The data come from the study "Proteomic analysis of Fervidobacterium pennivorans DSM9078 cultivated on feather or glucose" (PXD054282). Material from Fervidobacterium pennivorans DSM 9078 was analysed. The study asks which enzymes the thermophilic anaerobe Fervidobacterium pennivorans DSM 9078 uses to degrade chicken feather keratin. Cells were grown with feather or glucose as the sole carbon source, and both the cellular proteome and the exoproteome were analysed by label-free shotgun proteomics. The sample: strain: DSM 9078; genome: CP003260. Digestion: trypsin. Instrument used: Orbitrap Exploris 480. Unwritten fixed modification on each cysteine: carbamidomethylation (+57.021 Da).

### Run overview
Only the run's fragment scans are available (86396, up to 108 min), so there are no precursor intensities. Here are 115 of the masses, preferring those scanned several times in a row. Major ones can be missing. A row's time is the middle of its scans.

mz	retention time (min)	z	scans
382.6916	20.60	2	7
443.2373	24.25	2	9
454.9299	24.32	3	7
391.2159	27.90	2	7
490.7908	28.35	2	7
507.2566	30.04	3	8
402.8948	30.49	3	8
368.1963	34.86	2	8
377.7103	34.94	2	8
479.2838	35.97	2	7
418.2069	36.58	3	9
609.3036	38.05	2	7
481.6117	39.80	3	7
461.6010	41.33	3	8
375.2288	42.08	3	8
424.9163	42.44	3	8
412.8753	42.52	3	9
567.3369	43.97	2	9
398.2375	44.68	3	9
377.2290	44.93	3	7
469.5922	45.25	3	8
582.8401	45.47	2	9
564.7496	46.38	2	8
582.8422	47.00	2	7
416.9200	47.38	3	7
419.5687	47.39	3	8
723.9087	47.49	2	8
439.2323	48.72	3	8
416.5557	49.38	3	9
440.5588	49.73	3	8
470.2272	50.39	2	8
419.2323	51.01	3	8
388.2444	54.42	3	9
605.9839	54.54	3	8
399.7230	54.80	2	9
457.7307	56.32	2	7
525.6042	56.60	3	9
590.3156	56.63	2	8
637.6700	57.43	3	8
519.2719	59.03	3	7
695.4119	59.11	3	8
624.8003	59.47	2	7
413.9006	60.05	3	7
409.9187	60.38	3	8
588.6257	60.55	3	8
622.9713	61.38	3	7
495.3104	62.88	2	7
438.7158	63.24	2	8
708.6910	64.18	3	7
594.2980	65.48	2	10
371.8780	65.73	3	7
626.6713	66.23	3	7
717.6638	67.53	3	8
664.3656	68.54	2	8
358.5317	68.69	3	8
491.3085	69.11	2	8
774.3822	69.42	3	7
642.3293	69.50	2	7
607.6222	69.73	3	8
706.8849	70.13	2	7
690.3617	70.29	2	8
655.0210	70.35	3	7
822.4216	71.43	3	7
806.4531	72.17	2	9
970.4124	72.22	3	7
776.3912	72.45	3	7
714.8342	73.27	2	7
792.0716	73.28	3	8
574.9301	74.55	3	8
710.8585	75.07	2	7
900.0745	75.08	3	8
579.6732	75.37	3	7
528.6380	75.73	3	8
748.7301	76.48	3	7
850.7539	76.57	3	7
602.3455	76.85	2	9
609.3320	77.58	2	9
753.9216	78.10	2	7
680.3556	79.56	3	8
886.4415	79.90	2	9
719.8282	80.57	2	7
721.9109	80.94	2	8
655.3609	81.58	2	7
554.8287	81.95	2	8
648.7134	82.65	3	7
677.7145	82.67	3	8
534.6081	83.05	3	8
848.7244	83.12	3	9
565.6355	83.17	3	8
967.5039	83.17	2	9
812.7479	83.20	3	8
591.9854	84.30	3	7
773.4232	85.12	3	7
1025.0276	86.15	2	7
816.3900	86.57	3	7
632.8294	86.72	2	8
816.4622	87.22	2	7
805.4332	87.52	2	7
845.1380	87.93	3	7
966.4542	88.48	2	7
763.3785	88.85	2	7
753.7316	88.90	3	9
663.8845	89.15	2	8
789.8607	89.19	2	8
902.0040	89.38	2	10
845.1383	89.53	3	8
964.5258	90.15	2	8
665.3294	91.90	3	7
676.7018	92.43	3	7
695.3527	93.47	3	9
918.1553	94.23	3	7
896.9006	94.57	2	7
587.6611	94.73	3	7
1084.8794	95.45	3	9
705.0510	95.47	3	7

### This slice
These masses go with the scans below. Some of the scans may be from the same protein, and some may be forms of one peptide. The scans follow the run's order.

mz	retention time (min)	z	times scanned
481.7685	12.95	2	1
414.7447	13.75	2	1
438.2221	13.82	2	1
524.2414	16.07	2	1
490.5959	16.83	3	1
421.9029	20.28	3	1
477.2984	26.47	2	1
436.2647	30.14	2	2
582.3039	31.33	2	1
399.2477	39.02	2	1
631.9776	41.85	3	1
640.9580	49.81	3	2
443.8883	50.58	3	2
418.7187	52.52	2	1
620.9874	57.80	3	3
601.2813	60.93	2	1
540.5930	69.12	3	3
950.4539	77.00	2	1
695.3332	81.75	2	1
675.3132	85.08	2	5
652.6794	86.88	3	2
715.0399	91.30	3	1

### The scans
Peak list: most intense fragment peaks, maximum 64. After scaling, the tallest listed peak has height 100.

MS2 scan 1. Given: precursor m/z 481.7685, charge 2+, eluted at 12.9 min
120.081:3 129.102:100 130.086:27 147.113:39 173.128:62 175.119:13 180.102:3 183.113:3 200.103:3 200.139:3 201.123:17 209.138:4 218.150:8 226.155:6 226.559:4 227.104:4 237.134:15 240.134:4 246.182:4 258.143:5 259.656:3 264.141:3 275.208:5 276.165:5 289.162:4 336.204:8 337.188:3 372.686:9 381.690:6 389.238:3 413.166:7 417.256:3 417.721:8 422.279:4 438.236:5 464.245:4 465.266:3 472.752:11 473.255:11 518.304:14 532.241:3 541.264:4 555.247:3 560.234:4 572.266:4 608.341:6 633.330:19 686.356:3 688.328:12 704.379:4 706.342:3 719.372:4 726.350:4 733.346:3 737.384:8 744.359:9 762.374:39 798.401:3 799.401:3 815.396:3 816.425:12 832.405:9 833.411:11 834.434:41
Peptide call: KPEGEFKK
ID confidence: secure
Not ruled out: n/a
From: CotH protein (Ferpe_1819, H9UEC7)
Ions assigned:
147.11,y1
275.21,y2
422.28,y3
276.17,y4 2+
608.34,y5
737.38,y6
834.43,y7
417.72,y7 2+
226.16,b2
541.26,b5
688.33,b6
816.43,b7
129.10,y1-H2O
130.09,y1-NH3
719.37,y6-H2O
337.19,b3-H2O
799.40,b7-NH3
473.26,precursor-NH3 2+
413.17,PEGE internal
560.23,PEGEF internal
120.08,Imm-F
Probably mixed in: SLEDTKNR (2+), giving y1 175.12, b2 201.12, y2 289.16, y3 417.26, y4 518.30, y5 633.33, y6 762.37

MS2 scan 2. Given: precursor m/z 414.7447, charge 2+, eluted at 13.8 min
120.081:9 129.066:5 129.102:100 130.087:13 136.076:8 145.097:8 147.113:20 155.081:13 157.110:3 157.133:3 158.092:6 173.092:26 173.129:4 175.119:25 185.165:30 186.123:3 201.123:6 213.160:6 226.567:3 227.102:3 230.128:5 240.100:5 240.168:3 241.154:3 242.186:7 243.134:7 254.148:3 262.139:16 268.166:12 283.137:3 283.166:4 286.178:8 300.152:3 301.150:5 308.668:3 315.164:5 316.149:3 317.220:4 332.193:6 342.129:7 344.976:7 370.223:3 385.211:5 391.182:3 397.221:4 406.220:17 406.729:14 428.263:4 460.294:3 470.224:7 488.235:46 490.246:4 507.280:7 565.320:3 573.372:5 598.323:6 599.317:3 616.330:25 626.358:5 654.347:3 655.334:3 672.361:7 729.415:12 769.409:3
Peptide call: VLKPEDK
ID confidence: secure
Not ruled out: n/a
From: CotH protein (Ferpe_1819, H9UEC7)
Ions assigned:
147.11,y1
262.14,y2
391.18,y3
488.24,y4
616.33,y5
308.67,y5 2+
729.42,y6
213.16,b2
129.10,y1-H2O
130.09,y1-NH3
470.22,y4-H2O
598.32,y5-H2O
300.15,y5-NH3 2+
185.17,a2
342.13,PED internal

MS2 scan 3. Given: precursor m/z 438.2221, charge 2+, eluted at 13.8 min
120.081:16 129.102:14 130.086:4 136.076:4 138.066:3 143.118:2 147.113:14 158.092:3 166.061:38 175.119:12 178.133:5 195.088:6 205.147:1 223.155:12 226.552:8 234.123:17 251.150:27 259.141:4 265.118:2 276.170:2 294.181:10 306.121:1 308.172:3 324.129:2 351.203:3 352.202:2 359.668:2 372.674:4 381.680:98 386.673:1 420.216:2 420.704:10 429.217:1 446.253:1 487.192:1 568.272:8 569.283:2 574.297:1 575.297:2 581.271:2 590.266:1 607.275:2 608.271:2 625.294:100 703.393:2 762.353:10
Peptide call: IHGEYTR
ID confidence: secure
Not ruled out: n/a
From: CotH protein (Ferpe_1819, H9UEC7)
Ions assigned:
175.12,y1
276.17,y2
568.27,y4
625.29,y5
762.35,y6
381.68,y6 2+
251.15,b2
308.17,b3
158.09,y1-NH3
259.14,y2-NH3
608.27,y5-NH3
372.67,y6-H2O 2+
223.16,a2
429.22,precursor-H2O 2+
195.09,HG internal
265.12,YT internal
306.12,HGE-H2O internal
324.13,HGE internal
487.19,HGEY internal
136.08,Imm-Y

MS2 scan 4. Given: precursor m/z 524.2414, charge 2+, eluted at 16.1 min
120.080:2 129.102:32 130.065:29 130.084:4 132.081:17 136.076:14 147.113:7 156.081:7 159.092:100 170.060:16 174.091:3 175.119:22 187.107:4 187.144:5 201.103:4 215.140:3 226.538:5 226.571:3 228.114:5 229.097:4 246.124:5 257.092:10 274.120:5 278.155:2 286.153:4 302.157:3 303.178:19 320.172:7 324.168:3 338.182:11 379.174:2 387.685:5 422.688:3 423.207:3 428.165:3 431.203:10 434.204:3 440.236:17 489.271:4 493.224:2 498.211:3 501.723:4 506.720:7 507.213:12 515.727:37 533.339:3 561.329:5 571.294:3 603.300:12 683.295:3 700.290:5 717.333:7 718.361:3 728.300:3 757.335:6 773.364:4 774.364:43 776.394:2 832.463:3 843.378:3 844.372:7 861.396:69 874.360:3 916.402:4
Peptide call: WSGNYHQR
ID confidence: secure
Not ruled out: n/a
From: CotH protein (Ferpe_1819, H9UEC7)
Ions assigned:
175.12,y1
303.18,y2
440.24,y3
603.30,y4
302.16,y4 2+
774.36,y6
387.69,y6 2+
861.40,y7
431.20,y7 2+
274.12,b2
286.15,y2-NH3
423.21,y3-NH3
757.34,y6-NH3
379.17,y6-NH3 2+
843.38,y7-H2O
844.37,y7-NH3
422.69,y7-NH3 2+
246.12,a2
515.73,precursor-NH3 2+
136.08,Imm-Y
159.09,Imm-W

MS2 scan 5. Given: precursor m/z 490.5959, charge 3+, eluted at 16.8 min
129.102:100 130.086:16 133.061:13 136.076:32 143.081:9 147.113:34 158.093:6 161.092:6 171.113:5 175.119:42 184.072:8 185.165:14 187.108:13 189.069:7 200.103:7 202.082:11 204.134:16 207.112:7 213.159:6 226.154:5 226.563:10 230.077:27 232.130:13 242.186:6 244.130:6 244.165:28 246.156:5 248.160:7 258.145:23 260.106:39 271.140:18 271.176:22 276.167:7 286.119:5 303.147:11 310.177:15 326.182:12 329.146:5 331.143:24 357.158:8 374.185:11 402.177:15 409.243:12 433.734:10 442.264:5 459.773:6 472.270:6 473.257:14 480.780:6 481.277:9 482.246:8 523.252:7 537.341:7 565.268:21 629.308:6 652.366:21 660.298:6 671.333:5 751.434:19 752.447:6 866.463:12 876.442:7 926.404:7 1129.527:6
Relative to scan 2, the neutral mass is about 641.29 Da heavier. Shared peaks include scan 2's b2 and y1. Shifted by that mass, divided by the ion's charge: scan 2's y4 to 1129.53 (y10 here), y5 2+ to 629.31 (y11 2+ here).
Peptide call: VLKPEDKHFGDGK
ID confidence: secure
Not ruled out: n/a
From: CotH protein (Ferpe_1819, H9UEC7)
Ions assigned:
147.11,y1
204.13,y2
523.25,y5
1129.53,y10
565.27,y10 2+
629.31,y11 2+
213.16,b2
129.10,y1-H2O
130.09,y1-NH3
187.11,y2-NH3
185.17,a2
Probably mixed in: NDVDKVYK (2+), giving b2 230.08, y2 310.18, b3 329.15, y3 409.24, y4 537.34, y5 652.37, b6 671.33, y6 751.43, y7 866.46

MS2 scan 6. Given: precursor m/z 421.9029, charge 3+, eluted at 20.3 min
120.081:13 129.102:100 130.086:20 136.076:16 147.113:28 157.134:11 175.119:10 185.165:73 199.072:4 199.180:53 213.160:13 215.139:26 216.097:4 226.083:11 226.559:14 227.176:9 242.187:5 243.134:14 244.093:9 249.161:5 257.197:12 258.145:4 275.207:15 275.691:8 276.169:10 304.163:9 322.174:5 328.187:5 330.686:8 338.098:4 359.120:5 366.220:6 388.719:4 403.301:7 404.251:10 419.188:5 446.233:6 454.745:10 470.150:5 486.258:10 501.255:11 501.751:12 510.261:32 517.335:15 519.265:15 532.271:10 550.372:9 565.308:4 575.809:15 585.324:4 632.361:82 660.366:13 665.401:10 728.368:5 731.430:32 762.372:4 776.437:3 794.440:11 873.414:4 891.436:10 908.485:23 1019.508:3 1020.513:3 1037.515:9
Peptide call: LLENEDFKKK
ID confidence: secure
Not ruled out: n/a
From: CotH protein (Ferpe_1819, H9UEC7)
Ions assigned:
147.11,y1
275.21,y2
403.30,y3
550.37,y4
275.69,y4 2+
665.40,y5
794.44,y6
908.49,y7
454.75,y7 2+
1037.52,y8
519.27,y8 2+
575.81,y9 2+
227.18,b2
129.10,y1-H2O
130.09,y1-NH3
257.20,y2-H2O
776.44,y6-H2O
388.72,y6-H2O 2+
446.23,y7-NH3 2+
1019.51,y8-H2O
1020.51,y8-NH3
510.26,y8-H2O 2+
199.18,a2
359.12,NED internal
120.08,Imm-F

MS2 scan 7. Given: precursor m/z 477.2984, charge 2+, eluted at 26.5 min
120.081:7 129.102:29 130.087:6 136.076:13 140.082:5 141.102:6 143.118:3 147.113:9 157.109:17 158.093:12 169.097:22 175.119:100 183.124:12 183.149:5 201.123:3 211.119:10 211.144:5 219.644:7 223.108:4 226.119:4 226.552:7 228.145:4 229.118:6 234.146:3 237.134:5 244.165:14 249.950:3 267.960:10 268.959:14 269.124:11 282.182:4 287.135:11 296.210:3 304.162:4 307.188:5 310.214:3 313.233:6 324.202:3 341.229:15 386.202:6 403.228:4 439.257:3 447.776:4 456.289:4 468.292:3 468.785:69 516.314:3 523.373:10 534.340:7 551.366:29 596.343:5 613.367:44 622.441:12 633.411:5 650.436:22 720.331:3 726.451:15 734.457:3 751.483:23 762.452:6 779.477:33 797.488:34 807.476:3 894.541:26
Peptide call: RAIPIVER
ID confidence: secure
Not ruled out: n/a
From: CotH protein (Ferpe_1819, H9UEC7)
Ions assigned:
175.12,y1
304.16,y2
403.23,y3
516.31,y4
613.37,y5
307.19,y5 2+
726.45,y6
797.49,y7
228.15,b2
341.23,b3
219.64,b4 2+
551.37,b5
650.44,b6
779.48,b7
157.11,y1-H2O
158.09,y1-NH3
287.14,y2-NH3
386.20,y3-NH3
596.34,y5-NH3
211.12,b2-NH3
324.20,b3-NH3
534.34,b5-NH3
633.41,b6-NH3
762.45,b7-NH3
313.23,a3
523.37,a5
622.44,a6
751.48,a7
468.29,precursor-H2O 2+
468.79,precursor-NH3 2+
183.15,IP-CO internal
201.12,VE-CO internal
211.14,IP internal
229.12,VE internal
282.18,AIP internal
310.21,PIV internal
439.26,PIVE internal

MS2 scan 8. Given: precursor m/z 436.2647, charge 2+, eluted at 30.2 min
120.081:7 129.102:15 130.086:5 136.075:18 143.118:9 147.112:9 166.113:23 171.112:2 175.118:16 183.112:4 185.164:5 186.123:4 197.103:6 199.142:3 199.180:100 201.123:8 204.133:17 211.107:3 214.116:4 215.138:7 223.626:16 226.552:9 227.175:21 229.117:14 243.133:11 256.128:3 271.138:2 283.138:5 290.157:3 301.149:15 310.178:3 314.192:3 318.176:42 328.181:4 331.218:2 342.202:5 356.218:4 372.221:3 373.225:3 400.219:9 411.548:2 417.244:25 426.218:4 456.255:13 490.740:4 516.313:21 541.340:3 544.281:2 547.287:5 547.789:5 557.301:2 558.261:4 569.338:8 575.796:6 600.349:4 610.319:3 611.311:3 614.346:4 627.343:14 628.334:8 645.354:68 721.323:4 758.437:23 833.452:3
Peptide call: IIEVVNGK
ID confidence: secure
Not ruled out: n/a
From: CotH protein (Ferpe_1819, H9UEC7)
Ions assigned:
147.11,y1
204.13,y2
318.18,y3
417.24,y4
516.31,y5
645.35,y6
758.44,y7
227.18,b2
356.22,b3
129.10,y1-H2O
130.09,y1-NH3
186.12,y2-H2O
301.15,y3-NH3
400.22,y4-NH3
627.34,y6-H2O
628.33,y6-NH3
199.18,a2
199.14,VV internal
201.12,EV-CO internal
211.11,EV-H2O internal
214.12,VN internal
215.14,IE-CO internal
229.12,EV internal
243.13,IE internal
271.14,VNG internal
342.20,IEV internal

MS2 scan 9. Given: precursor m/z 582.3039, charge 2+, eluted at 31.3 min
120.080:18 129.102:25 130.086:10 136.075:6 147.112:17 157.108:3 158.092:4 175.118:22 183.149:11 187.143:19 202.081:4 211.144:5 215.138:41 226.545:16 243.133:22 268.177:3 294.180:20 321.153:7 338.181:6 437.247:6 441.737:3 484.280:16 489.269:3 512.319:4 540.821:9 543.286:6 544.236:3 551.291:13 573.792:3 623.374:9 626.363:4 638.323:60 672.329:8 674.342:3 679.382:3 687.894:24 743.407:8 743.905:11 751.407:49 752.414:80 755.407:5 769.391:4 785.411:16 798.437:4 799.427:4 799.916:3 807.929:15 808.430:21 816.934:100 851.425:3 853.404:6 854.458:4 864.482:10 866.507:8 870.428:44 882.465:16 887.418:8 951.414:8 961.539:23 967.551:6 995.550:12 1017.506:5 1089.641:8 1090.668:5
Peptide call: RLLENEDFK
ID confidence: probable
Not ruled out: n/a
From: CotH protein (Ferpe_1819, H9UEC7)
Ions assigned:
147.11,y1
294.18,y2
512.32,b4
626.36,b5
755.41,b6
870.43,b7
1017.51,b8
129.10,y1-H2O
130.09,y1-NH3
853.40,b7-NH3
573.79,precursor-NH3 2+
120.08,Imm-F
Probably mixed in: IEEERKPIISNVYR (3+), giving y1 175.12, b2 243.13, y2 338.18, y3 437.25, y4 551.29, y5 638.32, y6 751.41, b6 785.41, b7 882.47, y8 961.54, b8 995.55, y9 1089.64

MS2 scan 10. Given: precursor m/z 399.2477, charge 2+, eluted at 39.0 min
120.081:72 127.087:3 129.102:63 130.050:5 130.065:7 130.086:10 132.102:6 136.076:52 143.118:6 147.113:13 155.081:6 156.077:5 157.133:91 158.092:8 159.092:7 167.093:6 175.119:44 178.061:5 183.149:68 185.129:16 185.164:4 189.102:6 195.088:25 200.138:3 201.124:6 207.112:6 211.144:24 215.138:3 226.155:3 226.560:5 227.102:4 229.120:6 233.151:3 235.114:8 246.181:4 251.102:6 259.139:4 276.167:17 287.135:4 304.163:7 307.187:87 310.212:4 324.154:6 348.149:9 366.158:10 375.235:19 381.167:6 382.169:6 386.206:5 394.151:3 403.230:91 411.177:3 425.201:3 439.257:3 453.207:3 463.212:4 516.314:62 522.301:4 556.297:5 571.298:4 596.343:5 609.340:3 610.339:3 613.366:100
Compared with scan 7, the neutral mass is about 156.10 Da lighter. The peaks in common include scan 7's y1, y2, y3, y4, y5 and y5 2+. Moved by the same mass: that scan's b3 to 185.13 (b2 here).
Peptide call: AIPIVER
ID confidence: probable
Not ruled out: n/a
From: CotH protein (Ferpe_1819, H9UEC7)
Ions assigned:
175.12,y1
304.16,y2
403.23,y3
516.31,y4
613.37,y5
307.19,y5 2+
185.13,b2
158.09,y1-NH3
287.14,y2-NH3
386.21,y3-NH3
596.34,y5-NH3
157.13,a2
183.15,IP-CO internal
201.12,VE-CO internal
211.14,IP internal
229.12,VE internal
310.21,PIV internal
439.26,PIVE internal

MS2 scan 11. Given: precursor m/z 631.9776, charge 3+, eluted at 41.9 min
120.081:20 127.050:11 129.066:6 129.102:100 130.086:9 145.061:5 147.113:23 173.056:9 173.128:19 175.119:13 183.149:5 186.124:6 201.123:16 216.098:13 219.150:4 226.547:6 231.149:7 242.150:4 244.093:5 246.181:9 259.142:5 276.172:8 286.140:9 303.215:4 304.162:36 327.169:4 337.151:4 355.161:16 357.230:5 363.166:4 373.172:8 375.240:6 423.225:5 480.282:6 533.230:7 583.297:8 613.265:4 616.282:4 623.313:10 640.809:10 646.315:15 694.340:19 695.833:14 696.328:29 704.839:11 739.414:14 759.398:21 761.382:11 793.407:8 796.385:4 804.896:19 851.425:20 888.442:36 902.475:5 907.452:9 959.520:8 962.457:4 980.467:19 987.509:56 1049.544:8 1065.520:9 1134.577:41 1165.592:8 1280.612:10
Peptide call: GDLSIQDGKEGGQESFVK
ID confidence: secure
Not ruled out: n/a
From: CotH protein (Ferpe_1819, H9UEC7)
Ions assigned:
147.11,y1
246.18,y2
480.28,y4
851.43,y8
980.47,y9
1165.59,y11
583.30,y11 2+
1280.61,y12
640.81,y12 2+
704.84,y13 2+
761.38,y14 2+
804.90,y15 2+
173.06,b2
286.14,b3
373.17,b4
129.10,y1-H2O
130.09,y1-NH3
375.24,y3-H2O
962.46,y9-H2O
695.83,y13-H2O 2+
696.33,y13-NH3 2+
796.39,y15-NH3 2+
355.16,b4-H2O
145.06,a2
244.09,EGG internal
120.08,Imm-F

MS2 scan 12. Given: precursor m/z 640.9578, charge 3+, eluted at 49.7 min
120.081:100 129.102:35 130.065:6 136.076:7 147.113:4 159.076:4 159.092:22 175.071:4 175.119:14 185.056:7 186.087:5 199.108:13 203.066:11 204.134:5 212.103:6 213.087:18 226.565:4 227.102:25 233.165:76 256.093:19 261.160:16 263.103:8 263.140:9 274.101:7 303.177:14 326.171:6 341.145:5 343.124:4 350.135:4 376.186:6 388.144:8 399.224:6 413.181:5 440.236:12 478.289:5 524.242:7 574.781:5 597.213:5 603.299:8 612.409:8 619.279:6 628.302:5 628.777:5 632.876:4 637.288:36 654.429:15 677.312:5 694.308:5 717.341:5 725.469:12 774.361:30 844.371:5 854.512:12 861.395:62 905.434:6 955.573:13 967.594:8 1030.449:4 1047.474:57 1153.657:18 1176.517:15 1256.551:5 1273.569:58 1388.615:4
Relative to scan 4, the neutral mass is about 873.38 Da heavier. Recurring here: scan 4's y1, y2, y3, y4, y6 and y7.
Peptide call: LFDSANPEWSGNYHQR
ID confidence: secure
Not ruled out: n/a
From: CotH protein (Ferpe_1819, H9UEC7)
Ions assigned:
175.12,y1
303.18,y2
440.24,y3
603.30,y4
717.34,y5
774.36,y6
861.40,y7
1047.47,y8
524.24,y8 2+
1176.52,y9
1273.57,y10
637.29,y10 2+
694.31,y11 2+
261.16,b2
376.19,b3
844.37,y7-NH3
1030.45,y8-NH3
1256.55,y10-NH3
628.78,y10-NH3 2+
233.17,a2
159.08,SA internal
175.07,DS-CO internal
185.06,DS-H2O internal
186.09,AN internal
199.11,PE-CO internal
203.07,DS internal
212.10,NP internal
227.10,PE internal
256.09,DSA-H2O internal
263.10,FD internal
274.10,DSA internal
341.15,NPE internal
350.14,FDS internal
388.14,DSAN internal
413.18,PEW internal
120.08,Imm-F
136.08,Imm-Y
159.09,Imm-W

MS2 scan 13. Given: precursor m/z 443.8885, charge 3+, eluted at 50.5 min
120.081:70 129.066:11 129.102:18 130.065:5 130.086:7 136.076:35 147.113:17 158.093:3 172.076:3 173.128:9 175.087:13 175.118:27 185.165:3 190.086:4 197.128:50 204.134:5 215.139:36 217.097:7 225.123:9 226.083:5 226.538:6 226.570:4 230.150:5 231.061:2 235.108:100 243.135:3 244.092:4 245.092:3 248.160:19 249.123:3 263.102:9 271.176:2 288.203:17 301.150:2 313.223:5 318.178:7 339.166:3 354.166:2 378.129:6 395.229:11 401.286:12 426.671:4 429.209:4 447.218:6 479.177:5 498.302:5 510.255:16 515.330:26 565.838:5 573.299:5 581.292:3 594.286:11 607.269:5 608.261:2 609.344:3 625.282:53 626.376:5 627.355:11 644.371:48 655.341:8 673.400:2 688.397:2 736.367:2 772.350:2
Peptide call: KAIMEYFENGK
ID confidence: secure
Not ruled out: n/a
From: CotH protein (Ferpe_1819, H9UEC7)
Ions assigned:
147.11,y1
204.13,y2
318.18,y3
447.22,y4
594.29,y5
313.22,b3
573.30,b5
736.37,b6
129.10,y1-H2O
130.09,y1-NH3
301.15,y3-NH3
429.21,y4-H2O
120.08,Imm-F
136.08,Imm-Y
Probably mixed in: DFDDFTK (2+), giving y2 248.16, b2 263.10, b3 378.13, y3 395.23, y4 510.26, y5 625.28, y6 772.35

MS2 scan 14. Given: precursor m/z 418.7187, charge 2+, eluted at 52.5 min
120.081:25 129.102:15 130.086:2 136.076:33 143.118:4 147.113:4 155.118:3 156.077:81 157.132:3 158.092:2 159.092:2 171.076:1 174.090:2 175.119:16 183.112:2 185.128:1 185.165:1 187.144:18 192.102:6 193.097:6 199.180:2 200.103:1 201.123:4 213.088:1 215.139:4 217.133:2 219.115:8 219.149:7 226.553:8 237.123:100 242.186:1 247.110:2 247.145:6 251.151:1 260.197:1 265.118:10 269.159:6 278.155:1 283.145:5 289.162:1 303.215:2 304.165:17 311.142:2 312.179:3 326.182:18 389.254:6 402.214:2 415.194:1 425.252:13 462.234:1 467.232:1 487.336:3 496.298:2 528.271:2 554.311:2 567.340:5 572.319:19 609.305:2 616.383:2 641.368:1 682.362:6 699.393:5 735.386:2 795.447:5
Peptide call: TYFVGIH
ID confidence: secure
Not ruled out: n/a
From: CotH protein (Ferpe_1819, H9UEC7)
Ions assigned:
156.08,y1
269.16,y2
326.18,y3
425.25,y4
572.32,y5
735.39,y6
265.12,b2
251.15,y2-H2O
247.11,b2-H2O
237.12,a2
219.15,FV-CO internal
247.15,FV internal
304.17,FVG internal
467.23,YFVG internal
120.08,Imm-F
136.08,Imm-Y

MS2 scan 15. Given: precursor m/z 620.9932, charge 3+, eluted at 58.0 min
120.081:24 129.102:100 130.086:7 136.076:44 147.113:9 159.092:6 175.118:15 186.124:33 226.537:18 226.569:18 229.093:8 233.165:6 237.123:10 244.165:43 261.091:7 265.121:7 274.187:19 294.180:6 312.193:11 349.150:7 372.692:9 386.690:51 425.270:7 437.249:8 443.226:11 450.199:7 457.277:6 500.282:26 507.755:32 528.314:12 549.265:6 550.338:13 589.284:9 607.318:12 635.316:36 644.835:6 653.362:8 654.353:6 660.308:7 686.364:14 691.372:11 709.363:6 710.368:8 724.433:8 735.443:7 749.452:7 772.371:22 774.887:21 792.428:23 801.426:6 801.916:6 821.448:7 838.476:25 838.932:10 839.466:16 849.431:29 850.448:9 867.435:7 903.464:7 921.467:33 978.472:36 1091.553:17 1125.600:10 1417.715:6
Peptide call: KAIMEYFENGKLVYR
ID confidence: secure
Not ruled out: n/a
From: CotH protein (Ferpe_1819, H9UEC7)
Ions assigned:
175.12,y1
437.25,y3
550.34,y4
735.44,y6
1125.60,y9
644.84,y10 2+
1417.72,y11
709.36,y11 2+
774.89,y12 2+
120.08,Imm-F
136.08,Imm-Y
Probably mixed in: RYESVHLEYWPEVR (3+), giving y2 274.19, y4 500.28, b5 635.32, y5 686.36, b6 772.37, y7 978.47, y8 1091.55

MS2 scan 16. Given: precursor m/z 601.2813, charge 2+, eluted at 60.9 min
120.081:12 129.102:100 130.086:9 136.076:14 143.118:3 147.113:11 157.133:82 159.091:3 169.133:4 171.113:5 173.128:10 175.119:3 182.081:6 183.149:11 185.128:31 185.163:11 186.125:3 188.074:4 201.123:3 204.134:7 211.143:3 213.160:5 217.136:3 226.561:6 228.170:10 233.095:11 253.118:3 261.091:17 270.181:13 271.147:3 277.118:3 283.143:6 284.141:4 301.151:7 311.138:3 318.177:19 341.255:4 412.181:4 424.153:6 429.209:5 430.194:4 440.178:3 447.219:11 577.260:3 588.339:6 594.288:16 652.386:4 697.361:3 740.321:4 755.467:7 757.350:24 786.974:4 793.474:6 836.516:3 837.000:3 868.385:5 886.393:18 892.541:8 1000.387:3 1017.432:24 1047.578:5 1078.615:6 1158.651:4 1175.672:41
Relative to scan 13, the neutral mass is about 128.10 Da lighter. Shared peaks include that scan's y1, y2, y3, y4 and y5. Shifted by that mass: scan 13's b3 to 185.13 (b2 here).
Peptide call: AIMEYFENGK
ID confidence: secure
Not ruled out: n/a
From: CotH protein (Ferpe_1819, H9UEC7)
Ions assigned:
147.11,y1
204.13,y2
318.18,y3
447.22,y4
594.29,y5
757.35,y6
886.39,y7
1017.43,y8
185.13,b2
129.10,y1-H2O
130.09,y1-NH3
186.13,y2-H2O
301.15,y3-NH3
429.21,y4-H2O
430.19,y4-NH3
577.26,y5-NH3
740.32,y6-NH3
868.39,y7-H2O
157.13,a2
233.10,ME-CO internal
261.09,ME internal
277.12,FE internal
283.14,YF-CO internal
311.14,YF internal
424.15,MEY internal
440.18,EYF internal
120.08,Imm-F
136.08,Imm-Y
Probably mixed in: KVGLVKPWVFRPFVK (3+), giving b2 228.17, y6 793.47, y7 892.54, y8 1078.62, y9 1175.67

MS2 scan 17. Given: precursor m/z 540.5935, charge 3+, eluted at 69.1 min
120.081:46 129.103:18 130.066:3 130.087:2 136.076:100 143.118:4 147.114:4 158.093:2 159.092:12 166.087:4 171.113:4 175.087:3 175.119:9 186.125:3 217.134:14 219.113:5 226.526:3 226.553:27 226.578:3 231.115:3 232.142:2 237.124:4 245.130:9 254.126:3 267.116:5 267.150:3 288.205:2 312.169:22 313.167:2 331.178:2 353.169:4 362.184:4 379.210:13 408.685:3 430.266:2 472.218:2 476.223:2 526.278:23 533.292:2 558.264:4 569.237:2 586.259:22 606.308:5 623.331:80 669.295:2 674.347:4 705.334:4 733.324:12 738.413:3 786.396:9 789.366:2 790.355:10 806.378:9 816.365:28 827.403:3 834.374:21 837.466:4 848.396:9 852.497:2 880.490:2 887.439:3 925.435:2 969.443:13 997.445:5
Peptide call: NREGEFTYPFFGR
ID confidence: secure
Not ruled out: n/a
From: CotH protein (Ferpe_1819, H9UEC7)
Ions assigned:
175.12,y1
232.14,y2
379.21,y3
526.28,y4
623.33,y5
312.17,y5 2+
786.40,y6
887.44,y7
586.26,b5
733.32,b6
834.37,b7
997.45,b8
158.09,y1-NH3
362.18,y3-NH3
606.31,y5-NH3
254.13,b2-NH3
569.24,b5-NH3
816.37,b7-H2O
408.69,b7-H2O 2+
558.26,a5
705.33,a6
806.38,a7
969.44,a8
217.13,PF-CO internal
245.13,PF internal
472.22,REGE internal
120.08,Imm-F
136.08,Imm-Y

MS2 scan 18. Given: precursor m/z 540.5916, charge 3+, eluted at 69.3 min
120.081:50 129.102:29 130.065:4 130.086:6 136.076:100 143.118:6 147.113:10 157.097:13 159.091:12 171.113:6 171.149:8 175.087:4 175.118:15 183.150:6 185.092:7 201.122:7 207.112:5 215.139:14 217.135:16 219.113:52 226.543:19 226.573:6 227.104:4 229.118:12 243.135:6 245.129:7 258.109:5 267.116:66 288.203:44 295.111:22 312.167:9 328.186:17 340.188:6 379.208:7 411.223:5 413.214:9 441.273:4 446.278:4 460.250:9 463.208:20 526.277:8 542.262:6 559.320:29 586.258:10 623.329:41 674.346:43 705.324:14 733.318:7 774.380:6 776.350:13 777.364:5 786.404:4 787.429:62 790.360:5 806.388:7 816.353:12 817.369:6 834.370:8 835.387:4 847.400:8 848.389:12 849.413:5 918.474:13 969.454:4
The same precursor as scan 17 and at about the same time. Recurring here: that scan's b5, b6, b7, y1, y3, y4, y5 and y5 2+.
Peptide call: NREGEFTYPFFGR
ID confidence: secure
Not ruled out: n/a
From: CotH protein (Ferpe_1819, H9UEC7)
Ions assigned:
175.12,y1
379.21,y3
526.28,y4
623.33,y5
312.17,y5 2+
586.26,b5
733.32,b6
834.37,b7
120.08,Imm-F
136.08,Imm-Y

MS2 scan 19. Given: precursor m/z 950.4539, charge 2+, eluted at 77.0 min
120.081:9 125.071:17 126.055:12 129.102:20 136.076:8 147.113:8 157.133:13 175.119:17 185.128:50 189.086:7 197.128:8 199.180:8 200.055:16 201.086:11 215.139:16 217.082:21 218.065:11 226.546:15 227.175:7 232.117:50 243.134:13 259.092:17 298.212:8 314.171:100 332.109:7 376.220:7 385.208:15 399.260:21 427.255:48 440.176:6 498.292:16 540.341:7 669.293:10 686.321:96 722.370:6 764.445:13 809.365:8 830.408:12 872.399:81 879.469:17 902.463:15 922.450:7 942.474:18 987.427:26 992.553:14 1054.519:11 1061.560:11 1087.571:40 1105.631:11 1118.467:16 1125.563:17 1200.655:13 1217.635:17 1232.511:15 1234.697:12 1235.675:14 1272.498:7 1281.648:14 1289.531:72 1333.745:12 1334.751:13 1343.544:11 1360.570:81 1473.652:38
Peptide call: IAEIIAGNMDWPGNNER
ID confidence: secure
Not ruled out: n/a
From: CotH protein (Ferpe_1819, H9UEC7)
Ions assigned:
175.12,y1
686.32,y6
872.40,y7
987.43,y8
1118.47,y9
1232.51,y10
1289.53,y11
1360.57,y12
1473.65,y13
185.13,b2
314.17,b3
427.26,b4
540.34,b5
669.29,y6-NH3
1272.50,y11-NH3
1343.54,y12-NH3
157.13,a2
399.26,a4
199.18,II-CO internal
201.09,AE internal
215.14,EI-CO internal
227.18,II internal
243.13,EI internal
298.21,IIA internal
Probably mixed in: LGDGNYGVAGVM[Oxidation]FDITQK (2+), giving y1 147.11, y3 376.22, y9 1054.52, y10 1125.56, y12 1281.65

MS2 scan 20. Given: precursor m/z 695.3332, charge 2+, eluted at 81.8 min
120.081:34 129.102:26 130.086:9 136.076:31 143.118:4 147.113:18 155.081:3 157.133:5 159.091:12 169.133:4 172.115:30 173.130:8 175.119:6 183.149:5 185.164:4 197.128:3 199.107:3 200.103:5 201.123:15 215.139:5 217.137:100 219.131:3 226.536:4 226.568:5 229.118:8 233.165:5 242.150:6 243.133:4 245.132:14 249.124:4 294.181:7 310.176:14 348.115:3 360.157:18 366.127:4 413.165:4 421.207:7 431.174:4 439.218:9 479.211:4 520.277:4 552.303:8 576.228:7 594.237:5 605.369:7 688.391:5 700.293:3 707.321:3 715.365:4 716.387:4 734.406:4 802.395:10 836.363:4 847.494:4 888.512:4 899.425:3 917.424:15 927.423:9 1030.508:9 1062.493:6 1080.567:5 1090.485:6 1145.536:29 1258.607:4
Peptide call: MIDIDSYIEYK
ID confidence: secure
Not ruled out: n/a
From: CotH protein (Ferpe_1819, H9UEC7)
Ions assigned:
147.11,y1
310.18,y2
439.22,y3
552.30,y4
715.37,y5
802.40,y6
917.42,y7
1030.51,y8
1145.54,y9
1258.61,y10
245.13,b2
360.16,b3
129.10,y1-H2O
130.09,y1-NH3
421.21,y3-H2O
217.14,a2
201.12,ID-CO internal
215.14,IE-CO internal
229.12,ID internal
243.13,IE internal
366.13,DSY internal
431.17,DIDS internal
479.21,IDSY internal
136.08,Imm-Y

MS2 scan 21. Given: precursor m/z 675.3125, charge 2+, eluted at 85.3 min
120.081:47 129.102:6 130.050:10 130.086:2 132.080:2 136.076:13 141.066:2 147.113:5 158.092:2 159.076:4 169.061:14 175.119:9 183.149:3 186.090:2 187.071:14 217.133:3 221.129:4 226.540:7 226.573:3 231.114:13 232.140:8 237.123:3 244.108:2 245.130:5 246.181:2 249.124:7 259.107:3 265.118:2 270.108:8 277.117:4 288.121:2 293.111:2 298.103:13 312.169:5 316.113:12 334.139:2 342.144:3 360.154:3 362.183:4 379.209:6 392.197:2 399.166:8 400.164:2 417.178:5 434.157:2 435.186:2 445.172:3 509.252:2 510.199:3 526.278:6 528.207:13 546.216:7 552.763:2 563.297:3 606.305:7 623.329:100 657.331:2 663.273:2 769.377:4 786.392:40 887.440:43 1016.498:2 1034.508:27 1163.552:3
Compared with scan 18, this peptide measures about 270.14 Da lighter. Recurring here: that scan's y1, y3, y4, y5 and y5 2+. Moved by the same mass: that scan's b5 to 316.11 (b3 here).
Peptide call: EGEFTYPFFGR
ID confidence: secure
Not ruled out: n/a
From: CotH protein (Ferpe_1819, H9UEC7)
Ions assigned:
175.12,y1
232.14,y2
379.21,y3
526.28,y4
623.33,y5
312.17,y5 2+
786.39,y6
887.44,y7
1034.51,y8
1163.55,y9
187.07,b2
316.11,b3
158.09,y1-NH3
362.18,y3-NH3
509.25,y4-NH3
606.31,y5-NH3
1016.50,y8-H2O
169.06,b2-H2O
298.10,b3-H2O
445.17,b4-H2O
546.22,b5-H2O
159.08,a2
288.12,a3
217.13,PF-CO internal
221.13,FT-CO internal
231.11,FT-H2O internal
237.12,TY-CO internal
245.13,PF internal
249.12,FT internal
259.11,EF-H2O internal
265.12,TY internal
277.12,EF internal
334.14,GEF internal
392.20,PFF internal
435.19,GEFT internal
120.08,Imm-F
136.08,Imm-Y

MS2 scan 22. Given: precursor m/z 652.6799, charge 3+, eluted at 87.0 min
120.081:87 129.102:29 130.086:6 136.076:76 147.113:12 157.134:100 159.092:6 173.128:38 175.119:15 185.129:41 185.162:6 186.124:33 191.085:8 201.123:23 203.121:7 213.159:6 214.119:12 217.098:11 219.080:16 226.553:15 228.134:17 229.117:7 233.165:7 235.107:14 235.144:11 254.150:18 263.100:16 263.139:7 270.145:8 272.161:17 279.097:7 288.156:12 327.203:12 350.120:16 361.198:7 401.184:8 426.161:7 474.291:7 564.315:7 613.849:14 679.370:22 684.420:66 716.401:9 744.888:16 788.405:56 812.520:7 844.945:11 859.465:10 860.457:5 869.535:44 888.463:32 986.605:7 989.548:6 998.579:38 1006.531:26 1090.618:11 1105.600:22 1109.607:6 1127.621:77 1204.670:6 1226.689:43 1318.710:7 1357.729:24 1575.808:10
Peptide call: FDYVLNVVFNEDRVVK
ID confidence: secure
Not ruled out: n/a
From: CotH protein (Ferpe_1819, H9UEC7)
Ions assigned:
147.11,y1
173.13,y3 2+
859.47,y7
1006.53,y8
1105.60,y9
1204.67,y10
1318.71,y11
716.40,y12 2+
263.10,b2
129.10,y1-H2O
130.09,y1-NH3
235.11,a2
327.20,VLN internal
120.08,Imm-F
136.08,Imm-Y

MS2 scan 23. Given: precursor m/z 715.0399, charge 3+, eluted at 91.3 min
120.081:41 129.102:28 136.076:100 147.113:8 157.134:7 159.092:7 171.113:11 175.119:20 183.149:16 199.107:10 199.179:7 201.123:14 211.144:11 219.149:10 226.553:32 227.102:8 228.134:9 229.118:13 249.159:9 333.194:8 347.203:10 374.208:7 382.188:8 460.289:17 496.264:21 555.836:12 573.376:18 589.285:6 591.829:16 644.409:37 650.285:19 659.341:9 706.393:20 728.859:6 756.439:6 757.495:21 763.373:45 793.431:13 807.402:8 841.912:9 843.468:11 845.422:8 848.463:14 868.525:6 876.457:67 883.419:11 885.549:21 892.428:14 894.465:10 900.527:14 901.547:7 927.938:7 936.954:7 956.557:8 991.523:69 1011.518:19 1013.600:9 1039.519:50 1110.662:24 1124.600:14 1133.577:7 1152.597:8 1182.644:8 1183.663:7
Peptide call: RYDNTLIYIPTSPLYWK
ID confidence: probable
Not ruled out: n/a
From: CotH protein (Ferpe_1819, H9UEC7)
Ions assigned:
147.11,y1
333.19,y2
496.26,y3
706.39,y5
793.43,y6
894.47,y7
991.52,y8
650.29,b5
763.37,b6
382.19,b6 2+
876.46,b7
1039.52,b8
1152.60,b9
129.10,y1-H2O
848.46,a7
1011.52,a8
171.11,PT-CO internal
183.15,IP-CO internal
199.11,PT internal
211.14,IP internal
374.21,YIP internal
659.34,PTSPLY internal
136.08,Imm-Y
159.09,Imm-W

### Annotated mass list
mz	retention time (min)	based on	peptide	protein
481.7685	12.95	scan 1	KPEGEFKK	CotH protein (H9UEC7)
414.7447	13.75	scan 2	VLKPEDK	CotH protein (H9UEC7)
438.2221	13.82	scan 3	IHGEYTR	CotH protein (H9UEC7)
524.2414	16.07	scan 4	WSGNYHQR	CotH protein (H9UEC7)
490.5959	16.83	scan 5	VLKPEDKHFGDGK	CotH protein (H9UEC7)
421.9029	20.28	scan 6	LLENEDFKKK	CotH protein (H9UEC7)
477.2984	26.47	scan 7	RAIPIVER	CotH protein (H9UEC7)
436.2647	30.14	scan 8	IIEVVNGK	CotH protein (H9UEC7)
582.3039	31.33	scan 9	RLLENEDFK	CotH protein (H9UEC7)
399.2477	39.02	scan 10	AIPIVER	CotH protein (H9UEC7)
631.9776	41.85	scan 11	GDLSIQDGKEGGQESFVK	CotH protein (H9UEC7)
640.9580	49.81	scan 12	LFDSANPEWSGNYHQR	CotH protein (H9UEC7)
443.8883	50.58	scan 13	KAIMEYFENGK	CotH protein (H9UEC7)
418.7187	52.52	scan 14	TYFVGIH	CotH protein (H9UEC7)
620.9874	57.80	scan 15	KAIMEYFENGKLVYR	CotH protein (H9UEC7)
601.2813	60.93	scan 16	AIMEYFENGK	CotH protein (H9UEC7)
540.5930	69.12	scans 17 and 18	NREGEFTYPFFGR	CotH protein (H9UEC7)
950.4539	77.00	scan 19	IAEIIAGNMDWPGNNER	CotH protein (H9UEC7)
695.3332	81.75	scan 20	MIDIDSYIEYK	CotH protein (H9UEC7)
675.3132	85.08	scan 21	EGEFTYPFFGR	CotH protein (H9UEC7)
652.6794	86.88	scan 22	FDYVLNVVFNEDRVVK	CotH protein (H9UEC7)
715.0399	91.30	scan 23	RYDNTLIYIPTSPLYWK	CotH protein (H9UEC7)

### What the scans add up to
- Scans 1, 2, 3, 4, 5, 6, 7, 8, 9, 10, 11, 12, 13, 14, 15, 16, 17, 18, 19, 20, 21, 22 and 23: 22 peptides of CotH protein (Ferpe_1819, H9UEC7). These scans cover residues 69-100, 106-113, 121-127, 155-170, 177-191, 198-204, 217-229, 310-327, 349-376, 380-392, 438-448 and 453-468 of its 526 residues.